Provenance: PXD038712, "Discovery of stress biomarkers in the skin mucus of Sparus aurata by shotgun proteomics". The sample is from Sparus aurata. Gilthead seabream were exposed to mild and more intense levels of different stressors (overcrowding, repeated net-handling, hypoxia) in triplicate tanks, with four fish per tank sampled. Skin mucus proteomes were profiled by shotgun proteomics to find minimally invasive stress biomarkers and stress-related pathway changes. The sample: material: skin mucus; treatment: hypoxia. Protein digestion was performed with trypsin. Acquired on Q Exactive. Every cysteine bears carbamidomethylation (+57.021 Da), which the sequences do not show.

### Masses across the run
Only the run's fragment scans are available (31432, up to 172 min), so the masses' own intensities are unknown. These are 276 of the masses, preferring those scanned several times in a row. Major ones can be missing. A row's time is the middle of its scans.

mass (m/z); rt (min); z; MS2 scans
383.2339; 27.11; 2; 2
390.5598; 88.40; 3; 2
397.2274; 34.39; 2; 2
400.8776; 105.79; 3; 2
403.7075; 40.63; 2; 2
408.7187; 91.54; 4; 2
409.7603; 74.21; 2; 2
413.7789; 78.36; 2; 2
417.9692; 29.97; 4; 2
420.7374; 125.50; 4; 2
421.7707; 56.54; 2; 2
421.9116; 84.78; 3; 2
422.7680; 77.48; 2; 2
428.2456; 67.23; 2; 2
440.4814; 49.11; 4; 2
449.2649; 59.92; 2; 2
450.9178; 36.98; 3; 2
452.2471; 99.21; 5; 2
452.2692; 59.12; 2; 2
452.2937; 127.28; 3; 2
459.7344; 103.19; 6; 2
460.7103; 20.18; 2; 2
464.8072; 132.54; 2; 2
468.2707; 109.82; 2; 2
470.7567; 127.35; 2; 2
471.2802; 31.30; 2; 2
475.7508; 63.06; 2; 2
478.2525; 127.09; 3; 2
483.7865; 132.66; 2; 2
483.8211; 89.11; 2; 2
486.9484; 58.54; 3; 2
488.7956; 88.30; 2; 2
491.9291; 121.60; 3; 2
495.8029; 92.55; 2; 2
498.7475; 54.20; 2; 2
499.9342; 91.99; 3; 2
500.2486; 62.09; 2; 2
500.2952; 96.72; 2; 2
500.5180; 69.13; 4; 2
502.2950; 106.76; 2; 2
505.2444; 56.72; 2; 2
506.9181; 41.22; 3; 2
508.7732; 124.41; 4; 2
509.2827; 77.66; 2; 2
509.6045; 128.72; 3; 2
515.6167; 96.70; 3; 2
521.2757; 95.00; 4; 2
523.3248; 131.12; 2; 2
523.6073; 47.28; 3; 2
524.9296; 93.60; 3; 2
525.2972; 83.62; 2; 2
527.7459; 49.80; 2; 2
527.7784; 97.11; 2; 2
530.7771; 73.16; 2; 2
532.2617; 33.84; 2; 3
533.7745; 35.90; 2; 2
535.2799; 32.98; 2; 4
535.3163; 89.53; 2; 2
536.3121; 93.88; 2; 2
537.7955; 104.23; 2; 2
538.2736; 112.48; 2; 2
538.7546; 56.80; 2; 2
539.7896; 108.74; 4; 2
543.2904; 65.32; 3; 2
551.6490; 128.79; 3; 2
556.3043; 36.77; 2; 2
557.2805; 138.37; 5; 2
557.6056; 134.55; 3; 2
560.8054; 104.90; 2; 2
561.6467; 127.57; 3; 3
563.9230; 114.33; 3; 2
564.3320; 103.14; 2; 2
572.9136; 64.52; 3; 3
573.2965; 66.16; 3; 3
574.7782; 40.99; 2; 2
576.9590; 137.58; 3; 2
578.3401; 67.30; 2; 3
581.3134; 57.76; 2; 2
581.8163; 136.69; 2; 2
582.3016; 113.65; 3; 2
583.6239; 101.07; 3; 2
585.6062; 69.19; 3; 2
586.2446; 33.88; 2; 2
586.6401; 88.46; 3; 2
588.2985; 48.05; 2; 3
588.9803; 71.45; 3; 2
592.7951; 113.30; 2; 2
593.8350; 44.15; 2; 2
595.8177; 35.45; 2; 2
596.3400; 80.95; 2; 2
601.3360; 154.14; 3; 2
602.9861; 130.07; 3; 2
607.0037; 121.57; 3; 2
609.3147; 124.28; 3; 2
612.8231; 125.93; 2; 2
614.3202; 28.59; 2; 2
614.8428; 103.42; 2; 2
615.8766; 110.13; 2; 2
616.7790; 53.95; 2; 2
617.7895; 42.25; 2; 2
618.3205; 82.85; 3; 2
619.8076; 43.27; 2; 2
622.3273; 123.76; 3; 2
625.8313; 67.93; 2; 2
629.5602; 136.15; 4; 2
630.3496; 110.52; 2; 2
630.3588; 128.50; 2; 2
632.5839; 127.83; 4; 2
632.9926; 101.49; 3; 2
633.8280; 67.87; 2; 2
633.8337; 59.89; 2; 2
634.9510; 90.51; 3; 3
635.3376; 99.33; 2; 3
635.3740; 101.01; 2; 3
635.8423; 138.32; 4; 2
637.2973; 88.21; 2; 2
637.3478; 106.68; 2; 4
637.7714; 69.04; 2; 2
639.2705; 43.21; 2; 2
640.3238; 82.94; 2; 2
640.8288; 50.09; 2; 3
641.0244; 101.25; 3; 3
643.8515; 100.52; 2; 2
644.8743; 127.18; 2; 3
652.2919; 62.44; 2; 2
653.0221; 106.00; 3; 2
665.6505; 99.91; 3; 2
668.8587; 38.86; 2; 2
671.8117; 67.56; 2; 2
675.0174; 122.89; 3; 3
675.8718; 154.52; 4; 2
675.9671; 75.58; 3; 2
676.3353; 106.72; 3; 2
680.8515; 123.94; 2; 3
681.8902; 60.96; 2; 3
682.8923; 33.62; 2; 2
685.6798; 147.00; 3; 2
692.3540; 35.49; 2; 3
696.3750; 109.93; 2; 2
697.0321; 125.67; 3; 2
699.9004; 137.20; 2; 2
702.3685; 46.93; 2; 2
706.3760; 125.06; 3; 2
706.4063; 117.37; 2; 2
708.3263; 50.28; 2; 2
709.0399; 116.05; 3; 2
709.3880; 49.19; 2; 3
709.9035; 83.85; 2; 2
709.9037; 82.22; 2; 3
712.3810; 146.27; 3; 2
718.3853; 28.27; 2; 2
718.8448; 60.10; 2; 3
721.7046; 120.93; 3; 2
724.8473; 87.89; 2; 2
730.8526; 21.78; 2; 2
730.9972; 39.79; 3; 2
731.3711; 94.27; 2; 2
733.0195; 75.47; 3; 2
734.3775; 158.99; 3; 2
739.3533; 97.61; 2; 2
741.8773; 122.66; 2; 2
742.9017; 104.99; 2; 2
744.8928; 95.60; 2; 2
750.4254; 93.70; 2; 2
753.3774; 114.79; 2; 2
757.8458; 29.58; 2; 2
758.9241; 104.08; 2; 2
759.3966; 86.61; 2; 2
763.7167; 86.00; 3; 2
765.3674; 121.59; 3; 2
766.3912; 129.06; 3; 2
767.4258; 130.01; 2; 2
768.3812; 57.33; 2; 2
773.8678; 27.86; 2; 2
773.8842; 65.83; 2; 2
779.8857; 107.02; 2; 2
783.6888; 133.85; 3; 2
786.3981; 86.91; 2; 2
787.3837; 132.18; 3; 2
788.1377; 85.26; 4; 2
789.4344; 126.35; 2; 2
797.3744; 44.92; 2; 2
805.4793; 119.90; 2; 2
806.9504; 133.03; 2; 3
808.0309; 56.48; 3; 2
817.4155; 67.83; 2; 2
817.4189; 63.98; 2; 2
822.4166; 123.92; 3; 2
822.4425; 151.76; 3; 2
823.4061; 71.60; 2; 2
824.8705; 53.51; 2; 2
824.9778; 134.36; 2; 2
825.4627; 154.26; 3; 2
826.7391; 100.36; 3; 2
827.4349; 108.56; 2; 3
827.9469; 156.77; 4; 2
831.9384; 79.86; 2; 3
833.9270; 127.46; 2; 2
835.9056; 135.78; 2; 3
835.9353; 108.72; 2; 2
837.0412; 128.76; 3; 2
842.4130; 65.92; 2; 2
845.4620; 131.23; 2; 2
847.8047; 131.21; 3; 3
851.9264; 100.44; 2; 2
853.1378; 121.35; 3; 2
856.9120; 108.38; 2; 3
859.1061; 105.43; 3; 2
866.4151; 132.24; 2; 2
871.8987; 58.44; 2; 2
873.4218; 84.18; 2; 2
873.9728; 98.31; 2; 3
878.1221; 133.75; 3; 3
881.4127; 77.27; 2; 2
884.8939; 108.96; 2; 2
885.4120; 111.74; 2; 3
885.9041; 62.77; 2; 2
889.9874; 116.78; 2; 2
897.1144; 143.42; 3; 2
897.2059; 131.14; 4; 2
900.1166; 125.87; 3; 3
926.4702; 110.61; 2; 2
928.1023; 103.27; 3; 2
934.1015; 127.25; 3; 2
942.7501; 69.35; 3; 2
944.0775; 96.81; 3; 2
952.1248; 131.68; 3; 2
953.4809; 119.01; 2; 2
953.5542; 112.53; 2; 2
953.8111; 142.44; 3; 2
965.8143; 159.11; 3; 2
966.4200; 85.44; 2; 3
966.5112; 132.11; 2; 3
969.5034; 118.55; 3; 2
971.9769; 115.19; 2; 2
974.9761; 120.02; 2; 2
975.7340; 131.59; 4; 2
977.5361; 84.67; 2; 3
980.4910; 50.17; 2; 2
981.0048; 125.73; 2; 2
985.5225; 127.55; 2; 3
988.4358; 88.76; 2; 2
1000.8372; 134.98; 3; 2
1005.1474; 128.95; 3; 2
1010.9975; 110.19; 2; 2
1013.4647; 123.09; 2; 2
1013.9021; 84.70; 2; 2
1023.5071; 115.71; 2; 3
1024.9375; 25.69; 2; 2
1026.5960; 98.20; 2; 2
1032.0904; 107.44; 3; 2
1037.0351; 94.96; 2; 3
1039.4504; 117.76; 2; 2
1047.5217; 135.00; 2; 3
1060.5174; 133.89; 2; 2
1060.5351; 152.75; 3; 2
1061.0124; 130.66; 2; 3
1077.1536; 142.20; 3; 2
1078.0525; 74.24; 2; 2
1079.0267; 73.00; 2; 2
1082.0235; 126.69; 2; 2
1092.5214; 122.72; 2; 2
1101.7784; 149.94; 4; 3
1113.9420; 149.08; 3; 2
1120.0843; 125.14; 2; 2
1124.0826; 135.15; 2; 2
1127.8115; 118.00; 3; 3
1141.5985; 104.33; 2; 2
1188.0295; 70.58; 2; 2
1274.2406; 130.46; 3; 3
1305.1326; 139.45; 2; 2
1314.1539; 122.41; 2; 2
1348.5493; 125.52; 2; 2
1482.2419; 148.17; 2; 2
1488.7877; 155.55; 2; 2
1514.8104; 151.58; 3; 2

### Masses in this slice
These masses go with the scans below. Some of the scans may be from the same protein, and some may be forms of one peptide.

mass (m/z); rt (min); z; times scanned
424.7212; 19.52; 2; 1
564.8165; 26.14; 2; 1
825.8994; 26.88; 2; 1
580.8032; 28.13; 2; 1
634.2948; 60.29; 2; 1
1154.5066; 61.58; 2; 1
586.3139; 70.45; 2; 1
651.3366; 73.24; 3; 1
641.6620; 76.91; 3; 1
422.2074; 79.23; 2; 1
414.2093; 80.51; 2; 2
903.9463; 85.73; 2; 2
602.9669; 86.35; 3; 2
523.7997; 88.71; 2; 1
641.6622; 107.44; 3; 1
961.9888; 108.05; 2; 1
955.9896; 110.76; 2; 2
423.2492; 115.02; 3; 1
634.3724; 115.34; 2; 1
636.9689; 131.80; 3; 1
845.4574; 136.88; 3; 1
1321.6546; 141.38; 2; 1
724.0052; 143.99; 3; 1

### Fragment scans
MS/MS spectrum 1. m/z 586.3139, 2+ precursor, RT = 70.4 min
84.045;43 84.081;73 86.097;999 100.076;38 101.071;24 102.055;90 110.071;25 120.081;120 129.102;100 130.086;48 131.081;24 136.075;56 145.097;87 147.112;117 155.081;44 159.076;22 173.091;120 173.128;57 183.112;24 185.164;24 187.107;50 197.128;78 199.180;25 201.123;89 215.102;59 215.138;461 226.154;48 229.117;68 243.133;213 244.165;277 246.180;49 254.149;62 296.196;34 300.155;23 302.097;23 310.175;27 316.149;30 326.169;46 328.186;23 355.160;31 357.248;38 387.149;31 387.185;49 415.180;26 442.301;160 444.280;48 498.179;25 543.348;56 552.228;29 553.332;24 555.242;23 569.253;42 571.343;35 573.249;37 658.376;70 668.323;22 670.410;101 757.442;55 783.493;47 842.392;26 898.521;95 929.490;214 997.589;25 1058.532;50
Fragment ions:
* 84.045 = imm(E-H2O)
* 84.081 = imm(K-NH3)
* 86.097 = imm(L/I)
* 102.055 = imm(E)
* 129.102 = y1-H2O
* 130.086 = y1-NH3
* 147.112 = y1
* 173.128 = internal SL-CO
* 183.112 = internal SL-H2O
* 187.107 = internal VS
* 201.123 = internal SL
* 215.102 = internal DV
* 215.138 = a2
* 226.154 = y2-H2O
* 243.133 = b2
* 244.165 = y2
* 300.155 = b3
* 302.097 = internal EGD
* 357.248 = y3
* 387.149 = internal GDVD
* 387.185 = a4
* 415.180 = b4
* 444.280 = y4
* 543.348 = y5
* 658.376 = y6
* 757.442 = y7
* 929.490 = y9
* 1058.532 = y10
Potential peptides:
1) LEGDVDVSLPK [0.95]

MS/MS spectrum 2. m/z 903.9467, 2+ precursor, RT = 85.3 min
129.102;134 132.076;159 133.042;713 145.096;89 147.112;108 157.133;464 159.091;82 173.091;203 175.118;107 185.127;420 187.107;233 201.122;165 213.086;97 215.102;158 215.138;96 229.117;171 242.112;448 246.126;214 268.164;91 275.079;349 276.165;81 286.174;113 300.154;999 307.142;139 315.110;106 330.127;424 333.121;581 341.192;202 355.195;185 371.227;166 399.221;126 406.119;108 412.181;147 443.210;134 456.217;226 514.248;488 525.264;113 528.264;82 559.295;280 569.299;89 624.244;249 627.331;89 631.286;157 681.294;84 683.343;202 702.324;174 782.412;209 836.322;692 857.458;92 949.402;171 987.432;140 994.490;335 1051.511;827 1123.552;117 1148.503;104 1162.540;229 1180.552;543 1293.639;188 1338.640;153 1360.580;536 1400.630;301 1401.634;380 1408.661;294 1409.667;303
Fragment ions:
* 129.102 = y1-H2O
* 147.112 = y1
* 157.133 = a2
* 185.127 = b2
* 300.154 = b3
* 330.127 = internal DVD
* 341.192 = y3
* 371.227 = a4
* 399.221 = b4
* 443.210 = internal IDVD
* 456.217 = y4
* 514.248 = b5
* 569.299 = y5
* 627.331 = b6
* 683.343 = y6
* 782.412 = y7
* 994.490 = y9
* 1051.511 = y10
* 1162.540 = y11-H2O
* 1180.552 = y11
* 1293.639 = y12
* 1408.661 = y13
* 1409.667 = y13 iso1
Potential peptides:
1) AIDVDIEGPDVNIDGHK [0.99]

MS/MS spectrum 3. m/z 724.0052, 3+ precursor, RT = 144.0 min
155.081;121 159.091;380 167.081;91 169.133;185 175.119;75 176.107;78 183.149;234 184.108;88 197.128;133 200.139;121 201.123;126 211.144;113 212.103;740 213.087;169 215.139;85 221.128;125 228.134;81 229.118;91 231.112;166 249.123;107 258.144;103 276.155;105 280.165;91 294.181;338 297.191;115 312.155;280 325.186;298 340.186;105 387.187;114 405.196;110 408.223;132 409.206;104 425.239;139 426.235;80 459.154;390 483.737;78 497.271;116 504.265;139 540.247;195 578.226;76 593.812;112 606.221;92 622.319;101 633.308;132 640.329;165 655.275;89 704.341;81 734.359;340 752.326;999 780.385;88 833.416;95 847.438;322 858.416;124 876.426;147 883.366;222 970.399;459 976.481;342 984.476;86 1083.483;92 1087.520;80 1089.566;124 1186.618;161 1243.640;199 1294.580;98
Fragment ions:
* 221.128 = a2
* 231.112 = b2-H2O
* 249.123 = b2
* 294.181 = y2
* 325.186 = internal PNI
* 409.206 = y3
* 426.235 = internal PNIT
* 459.154 = internal PDMD
* 497.271 = internal PNITA
* 540.247 = y4
* 606.221 = internal PDMDF
* 655.275 = y5
* 704.341 = b6
* 752.326 = y6
* 858.416 = b8-H2O
* 876.426 = b8
* 883.366 = y7
* 970.399 = y8
* 1083.483 = y9
* 1087.520 = b10
* 1294.580 = y11
Potential peptides:
1) FTMPNITAPNISMPDMDFK [0.99]

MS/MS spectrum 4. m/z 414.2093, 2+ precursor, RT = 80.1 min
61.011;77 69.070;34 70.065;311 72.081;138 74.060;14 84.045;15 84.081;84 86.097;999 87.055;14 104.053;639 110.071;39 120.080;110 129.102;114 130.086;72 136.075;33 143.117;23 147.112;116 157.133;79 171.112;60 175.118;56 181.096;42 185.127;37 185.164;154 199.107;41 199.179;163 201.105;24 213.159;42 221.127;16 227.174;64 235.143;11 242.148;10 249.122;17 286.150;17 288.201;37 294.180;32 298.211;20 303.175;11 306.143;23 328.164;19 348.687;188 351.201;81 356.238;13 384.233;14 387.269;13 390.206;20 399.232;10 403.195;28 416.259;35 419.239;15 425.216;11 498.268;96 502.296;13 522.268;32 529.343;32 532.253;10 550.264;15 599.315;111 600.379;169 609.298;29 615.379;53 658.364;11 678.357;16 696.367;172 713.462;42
Fragment ions:
* 70.065 = imm(P)
* 74.060 = imm(T)
* 84.081 = imm(K-NH3)
* 104.053 = imm(M)
* 120.080 = imm(F)
* 129.102 = y1-H2O
* 130.086 = y1-NH3
* 147.112 = y1
* 201.105 = a2
* 294.180 = y2
* 306.143 = internal TFG
* 348.687 = y6++
* 351.201 = y3
* 403.195 = internal PTFG
* 498.268 = y4
* 550.264 = internal PTFGF
* 599.315 = y5
* 678.357 = y6-H2O
* 696.367 = y6
Potential peptides:
1) MPTFGFK [0.99]

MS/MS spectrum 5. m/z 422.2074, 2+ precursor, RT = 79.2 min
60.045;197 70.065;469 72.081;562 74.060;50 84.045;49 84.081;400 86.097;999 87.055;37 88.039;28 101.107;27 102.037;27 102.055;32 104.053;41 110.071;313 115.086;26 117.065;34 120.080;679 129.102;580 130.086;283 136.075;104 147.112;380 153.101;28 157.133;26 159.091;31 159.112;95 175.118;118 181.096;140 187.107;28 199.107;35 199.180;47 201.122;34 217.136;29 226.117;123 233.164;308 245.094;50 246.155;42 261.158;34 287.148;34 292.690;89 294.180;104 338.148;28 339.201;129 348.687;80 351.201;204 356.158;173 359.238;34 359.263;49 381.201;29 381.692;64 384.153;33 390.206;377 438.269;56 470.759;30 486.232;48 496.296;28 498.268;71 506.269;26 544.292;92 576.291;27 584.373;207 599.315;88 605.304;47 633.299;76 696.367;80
Compared with scan 4, the neutral mass is about 16.00 Da heavier. Shared peaks include scan 4's y1, y2, y3, y4, y5, y6 and y6++.
Fragment ions:
* 70.065 = imm(P)
* 74.060 = imm(T)
* 84.081 = imm(K-NH3)
* 101.107 = imm(K)
* 104.053 = imm(M)
* 120.080 = imm(F)
* 129.102 = y1-H2O
* 130.086 = y1-NH3
* 147.112 = y1
* 181.096 = b2-CH4SO
* 245.094 = b2
* 294.180 = y2
* 348.687 = y6++
* 351.201 = y3
* 390.206 = parent-CH4SO++
* 486.232 = b5-CH4SO
* 498.268 = y4
* 599.315 = y5
* 633.299 = b6-CH4SO
* 696.367 = y6
Potential peptides:
1) M[Oxidation]PTFGFK [0.99]

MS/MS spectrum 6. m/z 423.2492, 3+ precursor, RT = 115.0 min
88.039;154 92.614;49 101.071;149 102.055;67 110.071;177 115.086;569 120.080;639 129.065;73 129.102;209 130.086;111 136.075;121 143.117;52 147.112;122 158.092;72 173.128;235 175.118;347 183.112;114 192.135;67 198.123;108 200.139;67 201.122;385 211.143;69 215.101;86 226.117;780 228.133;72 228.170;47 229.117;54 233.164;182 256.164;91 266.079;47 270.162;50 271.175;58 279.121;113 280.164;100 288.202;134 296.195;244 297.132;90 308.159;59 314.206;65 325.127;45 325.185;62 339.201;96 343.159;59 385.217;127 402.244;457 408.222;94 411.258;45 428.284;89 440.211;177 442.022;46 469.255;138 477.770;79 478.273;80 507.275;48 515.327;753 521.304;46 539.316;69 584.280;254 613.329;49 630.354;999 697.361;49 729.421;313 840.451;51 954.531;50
Fragment ions:
* 88.039 = imm(D)
* 101.071 = imm(Q)
* 158.092 = y1-NH3
* 173.128 = a2
* 175.118 = y1
* 183.112 = b2-H2O
* 198.123 = internal PQ-CO
* 200.139 = internal QV-CO
* 201.122 = b2
* 211.143 = internal IP
* 215.101 = internal VD
* 226.117 = internal PQ
* 228.133 = internal QV
* 229.117 = internal DL
* 271.175 = y2-NH3
* 288.202 = y2
* 296.195 = b3-H2O
* 314.206 = b3
* 325.185 = internal PQV
* 339.201 = internal IPQ
* 343.159 = internal QVD
* 385.217 = y3-NH3
* 402.244 = y3
* 411.258 = b4
* 440.211 = internal PQVD
* 469.255 = y8-NH3++
* 477.770 = y8++
* 478.273 = y8++ iso1
* 515.327 = y4
* 521.304 = b5-H2O
* 539.316 = b5
* 613.329 = y5-NH3
* 630.354 = y5
* 729.421 = y6
* 840.451 = y7-NH3
* 954.531 = y8
Potential peptides:
1) ISIPQVDLNLR [0.99]

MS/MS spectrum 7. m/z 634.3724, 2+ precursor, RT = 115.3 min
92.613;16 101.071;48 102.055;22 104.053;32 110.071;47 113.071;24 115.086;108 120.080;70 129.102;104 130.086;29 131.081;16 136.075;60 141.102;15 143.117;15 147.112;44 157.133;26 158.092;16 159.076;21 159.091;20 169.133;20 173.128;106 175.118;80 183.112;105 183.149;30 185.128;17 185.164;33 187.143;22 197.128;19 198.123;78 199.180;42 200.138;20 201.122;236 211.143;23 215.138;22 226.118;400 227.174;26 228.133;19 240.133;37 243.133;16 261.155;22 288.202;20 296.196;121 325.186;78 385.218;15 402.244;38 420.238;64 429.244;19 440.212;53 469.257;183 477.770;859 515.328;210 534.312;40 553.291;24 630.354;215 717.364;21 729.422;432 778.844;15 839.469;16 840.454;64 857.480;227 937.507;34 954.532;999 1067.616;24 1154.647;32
The same neutral mass as scan 6, at another charge and at about the same time. The peaks in common include scan 6's y1, y2, y3, y4, y5, y6, y8 and y8++.
Fragment ions:
* 101.071 = imm(Q)
* 158.092 = y1-NH3
* 173.128 = a2
* 175.118 = y1
* 183.112 = b2-H2O
* 183.149 = internal IP-CO
* 198.123 = internal PQ-CO
* 200.138 = internal QV-CO
* 201.122 = b2
* 211.143 = internal IP
* 226.118 = internal PQ
* 228.133 = internal QV
* 288.202 = y2
* 296.196 = b3-H2O
* 325.186 = internal PQV
* 385.218 = y3-NH3
* 402.244 = y3
* 420.238 = y7-H2O++
* 429.244 = y7++
* 440.212 = internal PQVD
* 469.257 = y8-NH3++
* 477.770 = y8++
* 515.328 = y4
* 534.312 = y9++
* 630.354 = y5
* 729.422 = y6
* 839.469 = y7-H2O
* 840.454 = y7-NH3
* 857.480 = y7
* 937.507 = y8-NH3
* 954.532 = y8
* 1067.616 = y9
* 1154.647 = y10
Potential peptides:
1) ISIPQVDLNLR [0.99]

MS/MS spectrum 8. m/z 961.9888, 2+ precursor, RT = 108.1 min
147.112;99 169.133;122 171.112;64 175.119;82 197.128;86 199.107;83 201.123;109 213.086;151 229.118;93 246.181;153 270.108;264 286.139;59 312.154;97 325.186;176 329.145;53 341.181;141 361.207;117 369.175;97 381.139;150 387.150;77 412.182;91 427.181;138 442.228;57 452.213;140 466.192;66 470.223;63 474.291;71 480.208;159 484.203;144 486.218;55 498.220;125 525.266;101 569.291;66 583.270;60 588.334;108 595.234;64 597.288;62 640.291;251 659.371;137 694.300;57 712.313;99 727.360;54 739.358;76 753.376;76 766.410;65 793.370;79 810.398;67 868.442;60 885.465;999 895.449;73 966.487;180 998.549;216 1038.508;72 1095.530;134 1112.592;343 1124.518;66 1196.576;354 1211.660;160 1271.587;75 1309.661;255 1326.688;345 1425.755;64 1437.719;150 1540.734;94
Fragment ions:
* 147.112 = y1
* 201.123 = a2
* 213.086 = internal PD
* 229.118 = b2
* 246.181 = y2
* 270.108 = internal GPD
* 286.139 = b3
* 312.154 = internal PDV
* 325.186 = internal NLP
* 329.145 = internal DVN
* 361.207 = y3
* 369.175 = internal GPDV
* 412.182 = internal PEAN
* 427.181 = internal PDVD
* 442.228 = internal DVNL
* 470.223 = a5
* 474.291 = y4
* 480.208 = b5-H2O
* 498.220 = b5
* 525.266 = internal PEANI
* 569.291 = a6
* 588.334 = y5
* 597.288 = b6
* 640.291 = internal PDVDVN
* 659.371 = y6
* 694.300 = b7-H2O
* 712.313 = b7
* 793.370 = b8-H2O
* 868.442 = y8-NH3
* 885.465 = y8
* 998.549 = y9
* 1038.508 = b10
* 1112.592 = y10
* 1211.660 = y11
* 1309.661 = y12-NH3
* 1326.688 = y12
* 1425.755 = y13
Potential peptides:
1) VEGPDVDVNLPEANIDVK [0.99]

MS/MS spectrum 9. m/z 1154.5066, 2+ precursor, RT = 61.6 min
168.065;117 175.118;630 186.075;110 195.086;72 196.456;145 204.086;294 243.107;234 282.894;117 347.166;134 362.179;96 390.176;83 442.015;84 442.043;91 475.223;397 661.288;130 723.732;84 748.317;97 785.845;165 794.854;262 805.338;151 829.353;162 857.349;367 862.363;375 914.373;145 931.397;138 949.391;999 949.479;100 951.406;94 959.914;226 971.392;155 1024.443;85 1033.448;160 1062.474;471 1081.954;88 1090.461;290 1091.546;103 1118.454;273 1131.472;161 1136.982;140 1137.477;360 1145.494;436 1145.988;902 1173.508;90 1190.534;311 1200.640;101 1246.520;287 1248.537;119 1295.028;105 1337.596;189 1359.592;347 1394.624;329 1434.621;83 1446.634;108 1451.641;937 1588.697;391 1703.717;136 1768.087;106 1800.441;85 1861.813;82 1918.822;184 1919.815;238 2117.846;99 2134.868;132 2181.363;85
Fragment ions:
* 175.118 = y1
* 195.086 = internal HG
* 243.107 = b3
* 347.166 = y3
* 362.179 = a4
* 390.176 = b4
* 475.223 = y4
* 661.288 = y6
* 748.317 = y7
* 785.845 = y16-H2O++
* 794.854 = y16++
* 805.338 = y8
* 829.353 = a9
* 857.349 = b9
* 862.363 = y9
* 914.373 = b10
* 931.397 = y19++
* 949.391 = y10
* 951.406 = y20-NH3++
* 959.914 = y20++
* 971.392 = b11
* 1024.443 = y21-H2O++
* 1033.448 = y21++
* 1062.474 = y11
* 1081.954 = y22-NH3++
* 1090.461 = y22++
* 1118.454 = b12
* 1145.494 = parent-H2O++
* 1145.988 = parent-NH3++
* 1173.508 = y12-NH3
* 1190.534 = y12
* 1246.520 = b13
* 1337.596 = y13
* 1359.592 = b14
* 1394.624 = y14
* 1434.621 = y15-NH3
* 1446.634 = b15
* 1451.641 = y15
* 1588.697 = y16
* 1703.717 = y17
* 1861.813 = y19
* 1918.822 = y20
* 1919.815 = y20 iso1
Potential peptides:
1) GANFGGTDHGGFQISGGSGEQGDR [0.99]

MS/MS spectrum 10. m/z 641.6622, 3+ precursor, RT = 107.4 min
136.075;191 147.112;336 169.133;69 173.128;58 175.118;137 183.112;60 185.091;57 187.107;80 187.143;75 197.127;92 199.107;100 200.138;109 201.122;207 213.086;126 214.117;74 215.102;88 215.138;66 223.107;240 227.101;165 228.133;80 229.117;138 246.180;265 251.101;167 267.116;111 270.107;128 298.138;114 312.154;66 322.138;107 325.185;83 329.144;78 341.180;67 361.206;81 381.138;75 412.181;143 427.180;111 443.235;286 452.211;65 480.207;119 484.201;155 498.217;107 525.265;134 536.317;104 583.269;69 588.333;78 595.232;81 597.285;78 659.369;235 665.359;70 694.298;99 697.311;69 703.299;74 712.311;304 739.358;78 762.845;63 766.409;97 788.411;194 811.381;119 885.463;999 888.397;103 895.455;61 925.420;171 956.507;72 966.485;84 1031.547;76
Same neutral mass as scan 8, at another charge. Shared peaks include that scan's b6, b7, y1, y2, y3, y5, y6 and y8.
Fragment ions:
* 147.112 = y1
* 185.091 = internal PD-CO
* 187.107 = internal DV-CO
* 199.107 = internal PE-CO
* 200.138 = internal NL-CO
* 201.122 = a2
* 213.086 = internal PD
* 214.117 = internal VN
* 215.102 = internal DV
* 227.101 = internal PE
* 228.133 = internal NL
* 229.117 = b2
* 246.180 = y2
* 270.107 = internal GPD
* 298.138 = internal PEA
* 312.154 = internal PDV
* 325.185 = internal NLP
* 329.144 = internal DVN
* 361.206 = y3
* 412.181 = internal PEAN
* 427.180 = internal PDVD
* 443.235 = y8++
* 480.207 = b5-H2O
* 498.217 = b5
* 525.265 = internal PEANI
* 588.333 = y5
* 597.285 = b6
* 659.369 = y6
* 694.298 = b7-H2O
* 712.311 = b7
* 788.411 = y7
* 811.381 = b8
* 885.463 = y8
* 925.420 = b9
Potential peptides:
1) VEGPDVDVNLPEANIDVK [0.99]

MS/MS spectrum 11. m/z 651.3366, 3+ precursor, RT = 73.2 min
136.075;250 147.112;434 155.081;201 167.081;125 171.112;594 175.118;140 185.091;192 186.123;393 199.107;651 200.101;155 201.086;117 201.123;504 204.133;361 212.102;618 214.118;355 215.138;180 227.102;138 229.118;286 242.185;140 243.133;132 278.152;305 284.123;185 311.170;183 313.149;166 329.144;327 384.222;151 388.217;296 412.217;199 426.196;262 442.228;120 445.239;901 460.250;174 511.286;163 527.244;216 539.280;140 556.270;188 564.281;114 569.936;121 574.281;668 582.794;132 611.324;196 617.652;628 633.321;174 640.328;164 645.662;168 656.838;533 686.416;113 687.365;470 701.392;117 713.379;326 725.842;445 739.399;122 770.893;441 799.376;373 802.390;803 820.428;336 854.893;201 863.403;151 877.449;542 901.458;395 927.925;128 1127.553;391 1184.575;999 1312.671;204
Fragment ions:
* 147.112 = y1
* 155.081 = internal GP
* 167.081 = internal PS-H2O
* 171.112 = a2
* 185.091 = internal PS
* 186.123 = y2-H2O
* 199.107 = b2
* 201.123 = internal DI-CO
* 204.133 = y2
* 212.102 = internal PN
* 214.118 = y5-H2O++
* 215.138 = internal IE-CO
* 227.102 = internal PE
* 229.118 = internal DI
* 242.185 = internal IK
* 243.133 = internal IE
* 284.123 = internal GPE
* 311.170 = internal PNV
* 313.149 = b3
* 329.144 = internal NVD
* 384.222 = a4
* 388.217 = y4
* 412.217 = b4
* 426.196 = internal PNVD
* 442.228 = y9-H2O++
* 445.239 = y5
* 527.244 = b5
* 539.280 = internal PNVDI
* 556.270 = y6-H2O
* 564.281 = y11++
* 574.281 = y6
* 617.652 = y18+++
* 633.321 = b12++
* 640.328 = b6
* 645.662 = parent-NH3+++
* 656.838 = y13++
* 687.365 = y7
* 713.379 = y14++
* 770.893 = y15++
* 802.390 = y8
* 820.428 = y16++
* 877.449 = y17++
* 901.458 = y9
* 1127.553 = y11
* 1184.575 = y12
* 1312.671 = y13
Potential peptides:
1) TPNVDIKGPEVDIEGPSGK [0.99]

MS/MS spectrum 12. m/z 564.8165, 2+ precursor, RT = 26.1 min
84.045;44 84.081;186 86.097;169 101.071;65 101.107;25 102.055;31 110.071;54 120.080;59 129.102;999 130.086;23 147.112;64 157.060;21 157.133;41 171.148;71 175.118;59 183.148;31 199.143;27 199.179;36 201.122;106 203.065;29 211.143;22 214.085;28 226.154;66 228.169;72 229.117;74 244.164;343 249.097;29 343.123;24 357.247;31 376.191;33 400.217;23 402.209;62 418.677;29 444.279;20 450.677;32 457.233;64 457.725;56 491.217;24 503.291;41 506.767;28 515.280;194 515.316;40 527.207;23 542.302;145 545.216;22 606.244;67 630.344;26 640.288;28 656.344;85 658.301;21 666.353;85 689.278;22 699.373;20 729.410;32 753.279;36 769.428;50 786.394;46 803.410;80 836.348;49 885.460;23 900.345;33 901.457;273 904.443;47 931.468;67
Fragment ions:
* 84.081 = imm(K-NH3)
* 86.097 = imm(L/I)
* 101.107 = imm(K)
* 129.102 = y1-H2O
* 130.086 = y1-NH3
* 147.112 = y1
* 211.143 = b2-NH3
* 226.154 = y2-H2O
* 228.169 = b2
* 244.164 = y2
* 357.247 = y3
* 400.217 = b4
* 444.279 = y4
* 506.767 = y10-NH3++
* 515.280 = y10++
* 515.316 = y5
* 630.344 = y6
* 729.410 = y7
* 885.460 = b9
* 901.457 = y9
Potential peptides:
1) VKGDVDASLPK [0.99]
Further peaks fit a co-eluting peptide: VEFM[Oxidation]DDSNR [z=2] - y1 175.118, b2 229.117, y3 376.191, y4 491.217, y5 606.244, y6 753.279, y7 900.345

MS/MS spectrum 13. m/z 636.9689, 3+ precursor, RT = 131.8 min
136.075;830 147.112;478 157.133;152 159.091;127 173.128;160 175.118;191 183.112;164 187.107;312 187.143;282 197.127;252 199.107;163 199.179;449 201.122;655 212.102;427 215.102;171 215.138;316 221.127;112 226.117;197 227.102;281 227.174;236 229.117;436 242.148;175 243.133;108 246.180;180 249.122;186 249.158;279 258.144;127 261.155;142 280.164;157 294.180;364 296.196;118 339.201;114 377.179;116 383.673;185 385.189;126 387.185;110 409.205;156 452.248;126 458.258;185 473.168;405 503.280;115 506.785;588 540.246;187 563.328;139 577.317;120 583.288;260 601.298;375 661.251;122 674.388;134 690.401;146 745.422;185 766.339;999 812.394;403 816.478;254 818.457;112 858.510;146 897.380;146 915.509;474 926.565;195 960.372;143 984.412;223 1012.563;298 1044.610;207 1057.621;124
Fragment ions:
* 147.112 = y1
* 294.180 = y2
* 383.673 = y6++
* 409.205 = y3
* 473.168 = internal PEMD
* 540.246 = y4
* 583.288 = b6-H2O
* 601.298 = b6
* 766.339 = y6
* 812.394 = b8
* 897.380 = y7
* 984.412 = y8
Potential peptides:
1) MPTVTAPNLSMPEMDFK [0.50]
2) MPTVTAPNISMPEMDFK [0.50]

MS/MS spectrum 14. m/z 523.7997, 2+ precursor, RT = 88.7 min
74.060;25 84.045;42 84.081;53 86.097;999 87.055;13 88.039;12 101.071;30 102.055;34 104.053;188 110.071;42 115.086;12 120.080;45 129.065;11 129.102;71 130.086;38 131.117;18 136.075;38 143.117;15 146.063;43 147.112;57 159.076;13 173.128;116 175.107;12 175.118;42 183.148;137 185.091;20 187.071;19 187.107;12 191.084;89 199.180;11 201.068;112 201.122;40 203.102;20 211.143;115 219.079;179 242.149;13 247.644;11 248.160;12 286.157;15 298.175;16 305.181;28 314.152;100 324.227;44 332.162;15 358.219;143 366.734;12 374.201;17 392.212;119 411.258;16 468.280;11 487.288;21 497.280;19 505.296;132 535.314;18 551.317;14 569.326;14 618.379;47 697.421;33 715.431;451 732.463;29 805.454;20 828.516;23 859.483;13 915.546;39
Fragment ions:
* 74.060 = imm(T)
* 84.081 = imm(K-NH3)
* 86.097 = imm(L/I)
* 104.053 = imm(M)
* 129.102 = y1-H2O
* 130.086 = y1-NH3
* 147.112 = y1
* 159.076 = internal GT
* 173.128 = internal SI-CO
* 183.148 = internal IP-CO
* 191.084 = a2
* 201.068 = b2-H2O
* 201.122 = internal SI
* 211.143 = internal IP
* 219.079 = b2
* 248.160 = y2
* 298.175 = internal SIP
* 305.181 = y3
* 314.152 = b3-H2O
* 324.227 = internal IPI
* 332.162 = b3
* 358.219 = y7++
* 374.201 = y4-H2O
* 392.212 = y4
* 411.258 = internal SIPI
* 468.280 = internal PIISG
* 487.288 = y5-H2O
* 505.296 = y5
* 569.326 = internal PIISGT
* 618.379 = y6
* 697.421 = y7-H2O
* 715.431 = y7
* 828.516 = y8
* 915.546 = y9
Potential peptides:
1) MSIPIISGTK [0.99]

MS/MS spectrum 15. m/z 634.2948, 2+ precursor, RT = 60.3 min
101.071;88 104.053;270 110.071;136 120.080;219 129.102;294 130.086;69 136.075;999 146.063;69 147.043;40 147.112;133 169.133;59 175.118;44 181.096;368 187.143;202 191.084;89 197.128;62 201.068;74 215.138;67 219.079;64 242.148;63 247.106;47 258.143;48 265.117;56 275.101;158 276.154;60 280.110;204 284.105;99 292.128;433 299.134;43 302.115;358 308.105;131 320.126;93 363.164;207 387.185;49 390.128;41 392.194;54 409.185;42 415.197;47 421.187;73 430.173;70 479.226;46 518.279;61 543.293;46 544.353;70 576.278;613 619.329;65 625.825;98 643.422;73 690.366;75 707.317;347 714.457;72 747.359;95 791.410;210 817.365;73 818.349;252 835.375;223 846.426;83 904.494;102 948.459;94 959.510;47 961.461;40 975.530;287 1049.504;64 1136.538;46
Fragment ions:
* 101.071 = imm(Q)
* 104.053 = imm(M)
* 129.102 = y1-H2O
* 130.086 = y1-NH3
* 147.112 = y1
* 191.084 = a2
* 201.068 = b2-H2O
* 219.079 = b2
* 292.128 = a3
* 299.134 = internal PSGG
* 302.115 = b3-H2O
* 320.126 = b3
* 392.194 = y4
* 409.185 = y8-H2O++
* 415.197 = b4-H2O
* 430.173 = internal PSGGM
* 479.226 = y5
* 576.278 = y6
* 707.317 = y7
* 817.365 = y8-H2O
* 818.349 = y8-NH3
* 835.375 = y8
* 948.459 = y9
* 1049.504 = y10
* 1136.538 = y11
Potential peptides:
1) MSTIQMPSGGMK [0.99]
Further peaks fit a co-eluting peptide: YQAITATLEEK [z=2] - y2 276.154, b3 363.164, y4 518.279, y5 619.329, y6 690.366, y7 791.410, y8 904.494, y9 975.530

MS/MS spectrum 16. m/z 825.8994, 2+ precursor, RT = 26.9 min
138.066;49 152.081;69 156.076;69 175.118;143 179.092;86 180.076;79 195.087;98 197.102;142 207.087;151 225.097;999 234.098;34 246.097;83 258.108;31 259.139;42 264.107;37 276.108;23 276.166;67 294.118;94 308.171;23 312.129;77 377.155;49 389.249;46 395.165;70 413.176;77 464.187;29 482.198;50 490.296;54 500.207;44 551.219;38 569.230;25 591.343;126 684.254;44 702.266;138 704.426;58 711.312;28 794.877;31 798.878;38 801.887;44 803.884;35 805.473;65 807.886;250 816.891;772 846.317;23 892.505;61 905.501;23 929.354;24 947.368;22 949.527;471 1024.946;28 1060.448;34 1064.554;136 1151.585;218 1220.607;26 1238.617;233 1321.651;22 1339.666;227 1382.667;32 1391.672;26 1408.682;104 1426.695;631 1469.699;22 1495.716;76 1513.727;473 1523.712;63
Fragment ions:
* 175.118 = y1
* 197.102 = a2
* 207.087 = b2-H2O
* 225.097 = b2
* 259.139 = y2-NH3
* 276.166 = y2
* 294.118 = b3-H2O
* 312.129 = b3
* 389.249 = y3
* 395.165 = b4-H2O
* 413.176 = b4
* 482.198 = b5-H2O
* 490.296 = y4
* 500.207 = b5
* 569.230 = b6-H2O
* 591.343 = y5
* 684.254 = b7-H2O
* 702.266 = b7
* 704.426 = y6
* 805.473 = y7
* 816.891 = parent-H2O++
* 846.317 = b9
* 892.505 = y8
* 929.354 = b10-H2O
* 947.368 = b10
* 949.527 = y9
* 1060.448 = b11
* 1064.554 = y10
* 1151.585 = y11
* 1220.607 = y12-H2O
* 1238.617 = y12
* 1321.651 = y13-H2O
* 1339.666 = y13
* 1408.682 = y14-H2O
* 1426.695 = y14
* 1495.716 = y15-H2O
* 1513.727 = y15
Potential peptides:
1) HSSTSSDGSTITTITR [0.99]

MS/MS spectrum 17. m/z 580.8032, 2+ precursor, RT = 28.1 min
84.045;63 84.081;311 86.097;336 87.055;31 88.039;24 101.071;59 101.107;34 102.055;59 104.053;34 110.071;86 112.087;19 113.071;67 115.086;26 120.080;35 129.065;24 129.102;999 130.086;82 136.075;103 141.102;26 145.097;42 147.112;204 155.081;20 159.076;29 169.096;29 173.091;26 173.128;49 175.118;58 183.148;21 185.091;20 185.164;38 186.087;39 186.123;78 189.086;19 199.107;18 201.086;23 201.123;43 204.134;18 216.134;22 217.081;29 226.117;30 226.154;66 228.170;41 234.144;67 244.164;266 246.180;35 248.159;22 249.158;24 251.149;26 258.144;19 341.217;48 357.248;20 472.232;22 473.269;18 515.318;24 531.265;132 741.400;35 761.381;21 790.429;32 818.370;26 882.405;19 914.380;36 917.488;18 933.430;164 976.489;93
Fragment ions:
* 84.081 = imm(K-NH3)
* 86.097 = imm(L/I)
* 88.039 = imm(D)
* 101.107 = imm(K)
* 104.053 = imm(M)
* 129.102 = y1-H2O
* 130.086 = y1-NH3
* 147.112 = y1
* 226.154 = y2-H2O
* 228.170 = b2
* 244.164 = y2
* 249.158 = y5-H2O++
* 357.248 = y3
* 515.318 = y5
* 761.381 = y7
* 933.430 = y9
Potential peptides:
1) VKGDMDASLPK [0.99]

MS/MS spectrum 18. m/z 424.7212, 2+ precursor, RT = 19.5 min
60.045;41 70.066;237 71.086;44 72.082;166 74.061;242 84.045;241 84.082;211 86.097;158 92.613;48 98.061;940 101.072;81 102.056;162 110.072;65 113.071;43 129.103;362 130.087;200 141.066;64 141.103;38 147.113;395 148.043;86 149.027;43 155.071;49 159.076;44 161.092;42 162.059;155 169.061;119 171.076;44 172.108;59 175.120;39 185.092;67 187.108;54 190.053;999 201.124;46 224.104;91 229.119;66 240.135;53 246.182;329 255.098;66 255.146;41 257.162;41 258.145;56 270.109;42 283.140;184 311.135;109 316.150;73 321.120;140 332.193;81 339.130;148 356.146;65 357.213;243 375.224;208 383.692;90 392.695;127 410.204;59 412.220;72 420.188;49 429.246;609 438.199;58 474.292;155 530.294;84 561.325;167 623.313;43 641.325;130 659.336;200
Fragment ions:
* 60.045 = imm(S)
* 72.082 = imm(V)
* 74.061 = imm(T)
* 84.045 = imm(E-H2O)
* 84.082 = imm(K-NH3)
* 102.056 = a1
* 129.103 = y1-H2O
* 130.087 = y1-NH3
* 147.113 = y1
* 159.076 = a2
* 169.061 = b2-H2O
* 246.182 = y2
* 270.109 = b3-H2O
* 316.150 = internal SVE
* 357.213 = y3-H2O
* 375.224 = y3
* 474.292 = y4
* 561.325 = y5
Potential peptides:
1) EGTSVEVK [0.99]

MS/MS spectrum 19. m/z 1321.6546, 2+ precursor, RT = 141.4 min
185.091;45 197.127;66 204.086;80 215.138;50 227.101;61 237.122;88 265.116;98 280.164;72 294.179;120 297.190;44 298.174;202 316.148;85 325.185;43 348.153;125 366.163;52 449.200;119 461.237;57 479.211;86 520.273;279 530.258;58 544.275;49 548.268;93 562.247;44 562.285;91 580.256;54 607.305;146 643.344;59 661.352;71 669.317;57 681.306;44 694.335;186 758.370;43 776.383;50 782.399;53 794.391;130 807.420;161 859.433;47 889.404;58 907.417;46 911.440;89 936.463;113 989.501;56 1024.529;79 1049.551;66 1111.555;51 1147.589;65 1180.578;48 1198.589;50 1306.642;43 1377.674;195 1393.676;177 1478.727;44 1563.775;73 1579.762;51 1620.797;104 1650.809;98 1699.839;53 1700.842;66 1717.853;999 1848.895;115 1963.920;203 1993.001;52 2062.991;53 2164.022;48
Fragment ions:
* 185.091 = internal SP
* 197.127 = b2-H2O
* 215.138 = b2
* 227.101 = internal PE
* 237.122 = internal TY-CO
* 265.116 = internal TY
* 294.179 = y2
* 298.174 = b3-H2O
* 316.148 = internal TVD
* 325.185 = internal PGGI
* 348.153 = internal TTY-H2O
* 366.163 = internal TTY
* 461.237 = b4-H2O
* 479.211 = internal YTVD
* 520.273 = y4
* 562.285 = b5-H2O
* 607.305 = y5
* 661.352 = b6-H2O
* 694.335 = y6
* 776.383 = b7-H2O
* 782.399 = y14++
* 794.391 = b7
* 807.420 = y7
* 859.433 = y16++
* 907.417 = b8-H2O
* 936.463 = y8
* 1049.551 = y9
* 1306.642 = y11
* 1393.676 = y12
* 1563.775 = y14
* 1620.797 = y15
* 1699.839 = y16-H2O
* 1700.842 = y16-NH3
* 1717.853 = y16
* 1848.895 = y17
* 1963.920 = y18
* 2062.991 = y19
* 2164.022 = y20
Potential peptides:
1) ITTYTVDMPGGISEQLELSSPEFK [0.99]

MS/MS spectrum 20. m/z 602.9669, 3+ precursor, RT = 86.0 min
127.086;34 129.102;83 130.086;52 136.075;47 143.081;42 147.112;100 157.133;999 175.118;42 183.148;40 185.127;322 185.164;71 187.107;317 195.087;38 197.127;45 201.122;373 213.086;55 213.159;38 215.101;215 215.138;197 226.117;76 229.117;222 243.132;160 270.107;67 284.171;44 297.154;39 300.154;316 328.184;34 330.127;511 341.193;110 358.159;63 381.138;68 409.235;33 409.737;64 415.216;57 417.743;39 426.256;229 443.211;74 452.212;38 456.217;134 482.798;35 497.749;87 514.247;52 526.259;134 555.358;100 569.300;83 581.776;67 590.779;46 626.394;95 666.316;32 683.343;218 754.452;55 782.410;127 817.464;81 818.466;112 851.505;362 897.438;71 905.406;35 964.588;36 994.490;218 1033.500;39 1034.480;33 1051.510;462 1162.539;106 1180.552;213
Same neutral mass as scan 2, at another charge. Recurring here: scan 2's y3, y4, y5, y6, y7, y9, y10 and y11.
Fragment ions:
* 129.102 = y1-H2O
* 130.086 = y1-NH3
* 147.112 = y1
* 157.133 = a2
* 185.127 = b2
* 187.107 = internal DV-CO
* 195.087 = internal GH
* 201.122 = internal ID-CO
* 213.086 = internal PD
* 215.101 = internal DV
* 215.138 = internal IE-CO
* 229.117 = internal ID
* 243.132 = internal IE
* 270.107 = internal GPD
* 284.171 = y2
* 300.154 = b3
* 328.184 = internal IDV
* 330.127 = internal DVD
* 341.193 = y3
* 358.159 = internal DIE
* 443.211 = internal IDVD
* 456.217 = y4
* 497.749 = y9++
* 514.247 = b5
* 526.259 = y10++
* 569.300 = y5
* 581.776 = y11-H2O++
* 590.779 = y11++
* 666.316 = y6-NH3
* 683.343 = y6
* 782.410 = y7
* 897.438 = y8
* 994.490 = y9
* 1033.500 = y10-H2O
* 1034.480 = y10-NH3
* 1051.510 = y10
* 1162.539 = y11-H2O
* 1180.552 = y11
Potential peptides:
1) AIDVDIEGPDVNIDGHK [0.99]

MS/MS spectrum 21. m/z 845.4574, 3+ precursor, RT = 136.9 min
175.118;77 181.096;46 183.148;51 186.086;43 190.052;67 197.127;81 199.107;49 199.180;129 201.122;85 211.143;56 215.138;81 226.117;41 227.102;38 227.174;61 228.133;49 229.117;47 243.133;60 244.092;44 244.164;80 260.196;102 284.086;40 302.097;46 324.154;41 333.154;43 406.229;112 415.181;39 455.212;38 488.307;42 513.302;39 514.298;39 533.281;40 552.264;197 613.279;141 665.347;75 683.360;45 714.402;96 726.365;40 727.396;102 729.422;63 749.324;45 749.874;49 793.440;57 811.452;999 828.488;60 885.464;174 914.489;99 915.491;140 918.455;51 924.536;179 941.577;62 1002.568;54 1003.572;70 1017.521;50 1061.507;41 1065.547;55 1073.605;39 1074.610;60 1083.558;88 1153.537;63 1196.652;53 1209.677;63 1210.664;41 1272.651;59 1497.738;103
Fragment ions:
* 183.148 = internal IP-CO
* 197.127 = internal TI-H2O
* 199.107 = b4-NH3++
* 199.180 = internal II-CO
* 201.122 = internal DI-CO
* 211.143 = internal IP
* 215.138 = internal TI
* 227.102 = internal PE
* 227.174 = internal II
* 229.117 = internal DI
* 243.133 = internal IE
* 260.196 = y2
* 284.086 = internal EGD-H2O
* 302.097 = internal EGD
* 324.154 = internal PPE
* 406.229 = y7++
* 415.181 = internal IEGD
* 455.212 = internal PELD
* 488.307 = y4
* 513.302 = b5
* 533.281 = b11-H2O++
* 552.264 = internal PPELD
* 613.279 = internal PTIEGD
* 665.347 = internal PPELDI
* 714.402 = y6
* 727.396 = b7
* 793.440 = y7-H2O
* 811.452 = y7
* 885.464 = b9
* 924.536 = y8
* 1065.547 = b11-H2O
* 1083.558 = b11
* 1196.652 = b12
* 1209.677 = y11
* 1497.738 = b15
Potential peptides:
1) LKGDVDVSAPTIEGDIIPPELDIK [0.99]

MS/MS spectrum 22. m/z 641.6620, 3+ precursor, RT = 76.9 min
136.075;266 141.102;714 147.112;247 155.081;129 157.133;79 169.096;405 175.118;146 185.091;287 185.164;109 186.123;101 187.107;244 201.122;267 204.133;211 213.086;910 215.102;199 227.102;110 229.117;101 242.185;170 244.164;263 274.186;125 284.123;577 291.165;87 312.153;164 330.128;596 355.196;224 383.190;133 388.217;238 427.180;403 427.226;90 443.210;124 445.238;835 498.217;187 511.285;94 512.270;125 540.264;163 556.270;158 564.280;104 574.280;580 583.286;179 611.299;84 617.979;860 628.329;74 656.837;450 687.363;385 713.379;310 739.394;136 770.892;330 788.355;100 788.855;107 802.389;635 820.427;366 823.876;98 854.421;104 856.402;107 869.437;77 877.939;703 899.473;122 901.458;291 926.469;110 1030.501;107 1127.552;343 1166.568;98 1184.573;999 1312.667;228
Fragment ions:
* 141.102 = a2
* 147.112 = y1
* 155.081 = internal GP
* 169.096 = b2
* 185.091 = internal PS
* 186.123 = y2-H2O
* 187.107 = y2-NH3
* 201.122 = internal DI-CO
* 204.133 = y2
* 213.086 = internal PD
* 215.102 = internal DV
* 227.102 = internal PE
* 229.117 = internal DI
* 242.185 = internal IK
* 284.123 = b3
* 291.165 = y3
* 312.153 = internal PDV
* 330.128 = internal DVD
* 355.196 = a4
* 383.190 = b4
* 388.217 = y4
* 427.180 = internal PDVD
* 427.226 = y5-H2O
* 443.210 = internal DVDI
* 445.238 = y5
* 498.217 = b5
* 540.264 = internal PDVDI
* 556.270 = y6-H2O
* 564.280 = y11++
* 574.280 = y6
* 611.299 = b6
* 617.979 = y18+++
* 656.837 = y13++
* 687.363 = y7
* 713.379 = y14++
* 739.394 = b7
* 770.892 = y15++
* 802.389 = y8
* 820.427 = y16++
* 877.939 = y17++
* 901.458 = y9
* 926.469 = y18++
* 1030.501 = y10
* 1127.552 = y11
* 1166.568 = y12-H2O
* 1184.573 = y12
* 1312.667 = y13
Potential peptides:
1) APDVDIKGPEVDIEGPSGK [0.99]

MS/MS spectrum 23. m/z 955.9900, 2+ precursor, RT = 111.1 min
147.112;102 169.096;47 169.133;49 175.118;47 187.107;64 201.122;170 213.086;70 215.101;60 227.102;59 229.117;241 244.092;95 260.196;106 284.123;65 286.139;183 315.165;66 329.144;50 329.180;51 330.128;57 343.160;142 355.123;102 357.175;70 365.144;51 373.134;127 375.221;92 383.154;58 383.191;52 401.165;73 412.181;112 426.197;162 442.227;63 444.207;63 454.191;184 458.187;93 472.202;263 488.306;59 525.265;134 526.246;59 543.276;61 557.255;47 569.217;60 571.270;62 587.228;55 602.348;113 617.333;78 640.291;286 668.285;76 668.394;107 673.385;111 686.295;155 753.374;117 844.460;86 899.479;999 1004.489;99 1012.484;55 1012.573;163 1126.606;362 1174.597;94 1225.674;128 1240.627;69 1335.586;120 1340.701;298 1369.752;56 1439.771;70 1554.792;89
Fragment ions:
* 147.112 = y1
* 187.107 = internal DV-CO
* 201.122 = a2
* 215.101 = internal DV
* 227.102 = internal PE
* 229.117 = b2
* 244.092 = internal GAD
* 260.196 = y2
* 286.139 = b3
* 329.144 = internal DVN
* 329.180 = a4
* 330.128 = internal DVD
* 343.160 = internal NID
* 357.175 = b4
* 373.134 = internal EGAD
* 375.221 = y3
* 401.165 = internal ADVD
* 412.181 = internal PEAN
* 442.227 = internal DVNL
* 444.207 = a5
* 454.191 = b5-H2O
* 472.202 = b5
* 488.306 = y4
* 525.265 = internal PEANI
* 543.276 = a6
* 571.270 = b6
* 602.348 = y5
* 640.291 = internal PEANID
* 668.285 = b7-H2O
* 673.385 = y6
* 686.295 = b7
* 899.479 = y8
* 1012.484 = b10
* 1126.606 = y10
* 1225.674 = y11
* 1340.701 = y12
* 1439.771 = y13
* 1554.792 = y14
Potential peptides:
1) VEGADVDVNLPEANIDIK [0.99]

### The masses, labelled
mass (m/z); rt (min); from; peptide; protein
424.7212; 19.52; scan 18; EGTSVEVK; AHNAK
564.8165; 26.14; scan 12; VKGDVDASLPK; AHNAK
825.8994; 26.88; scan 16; HSSTSSDGSTITTITR; AHNAK
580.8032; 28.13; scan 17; VKGDMDASLPK; AHNAK
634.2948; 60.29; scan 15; MSTIQMPSGGMK; AHNAK
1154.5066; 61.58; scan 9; GANFGGTDHGGFQISGGSGEQGDR; AHNAK
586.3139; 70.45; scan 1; LEGDVDVSLPK; AHNAK
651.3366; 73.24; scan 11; TPNVDIKGPEVDIEGPSGK; AHNAK
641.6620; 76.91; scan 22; APDVDIKGPEVDIEGPSGK; AHNAK
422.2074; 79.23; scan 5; M[Oxidation]PTFGFK; AHNAK
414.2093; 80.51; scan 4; MPTFGFK; AHNAK
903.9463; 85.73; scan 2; AIDVDIEGPDVNIDGHK; AHNAK
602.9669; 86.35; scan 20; AIDVDIEGPDVNIDGHK; AHNAK
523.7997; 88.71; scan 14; MSIPIISGTK; AHNAK
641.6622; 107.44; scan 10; VEGPDVDVNLPEANIDVK; AHNAK
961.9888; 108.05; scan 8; VEGPDVDVNLPEANIDVK; AHNAK
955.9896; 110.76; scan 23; VEGADVDVNLPEANIDIK; AHNAK
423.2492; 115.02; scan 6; ISIPQVDLNLR; AHNAK
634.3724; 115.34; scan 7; ISIPQVDLNLR; AHNAK
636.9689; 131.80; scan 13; MPTVTAPNLSMPEMDFK (I or L uncertain); AHNAK
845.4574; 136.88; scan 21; LKGDVDVSAPTIEGDIIPPELDIK; AHNAK
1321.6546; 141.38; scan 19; ITTYTVDMPGGISEQLELSSPEFK; AHNAK
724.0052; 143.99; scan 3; FTMPNITAPNISMPDMDFK; AHNAK

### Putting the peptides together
- Scans 1, 2, 3, 4, 5, 6, 7, 8, 9, 10, 11, 12, 13, 14, 15, 16, 17, 18, 19, 20, 21, 22 and 23: 19 peptides of AHNAK nucleoprotein (AHNAK, A0A671VWS5). These scans cover residues 95-110, 112-135, 211-234, 406-417, 422-429, 720-730, 763-769, 815-835, 839-862, 944-954, 1015-1033, 1182-1192, 1300-1318, 1443-1461, 1520-1537, 1564-1580, 1603-1619 and 1639-1656 of its 6582 residues.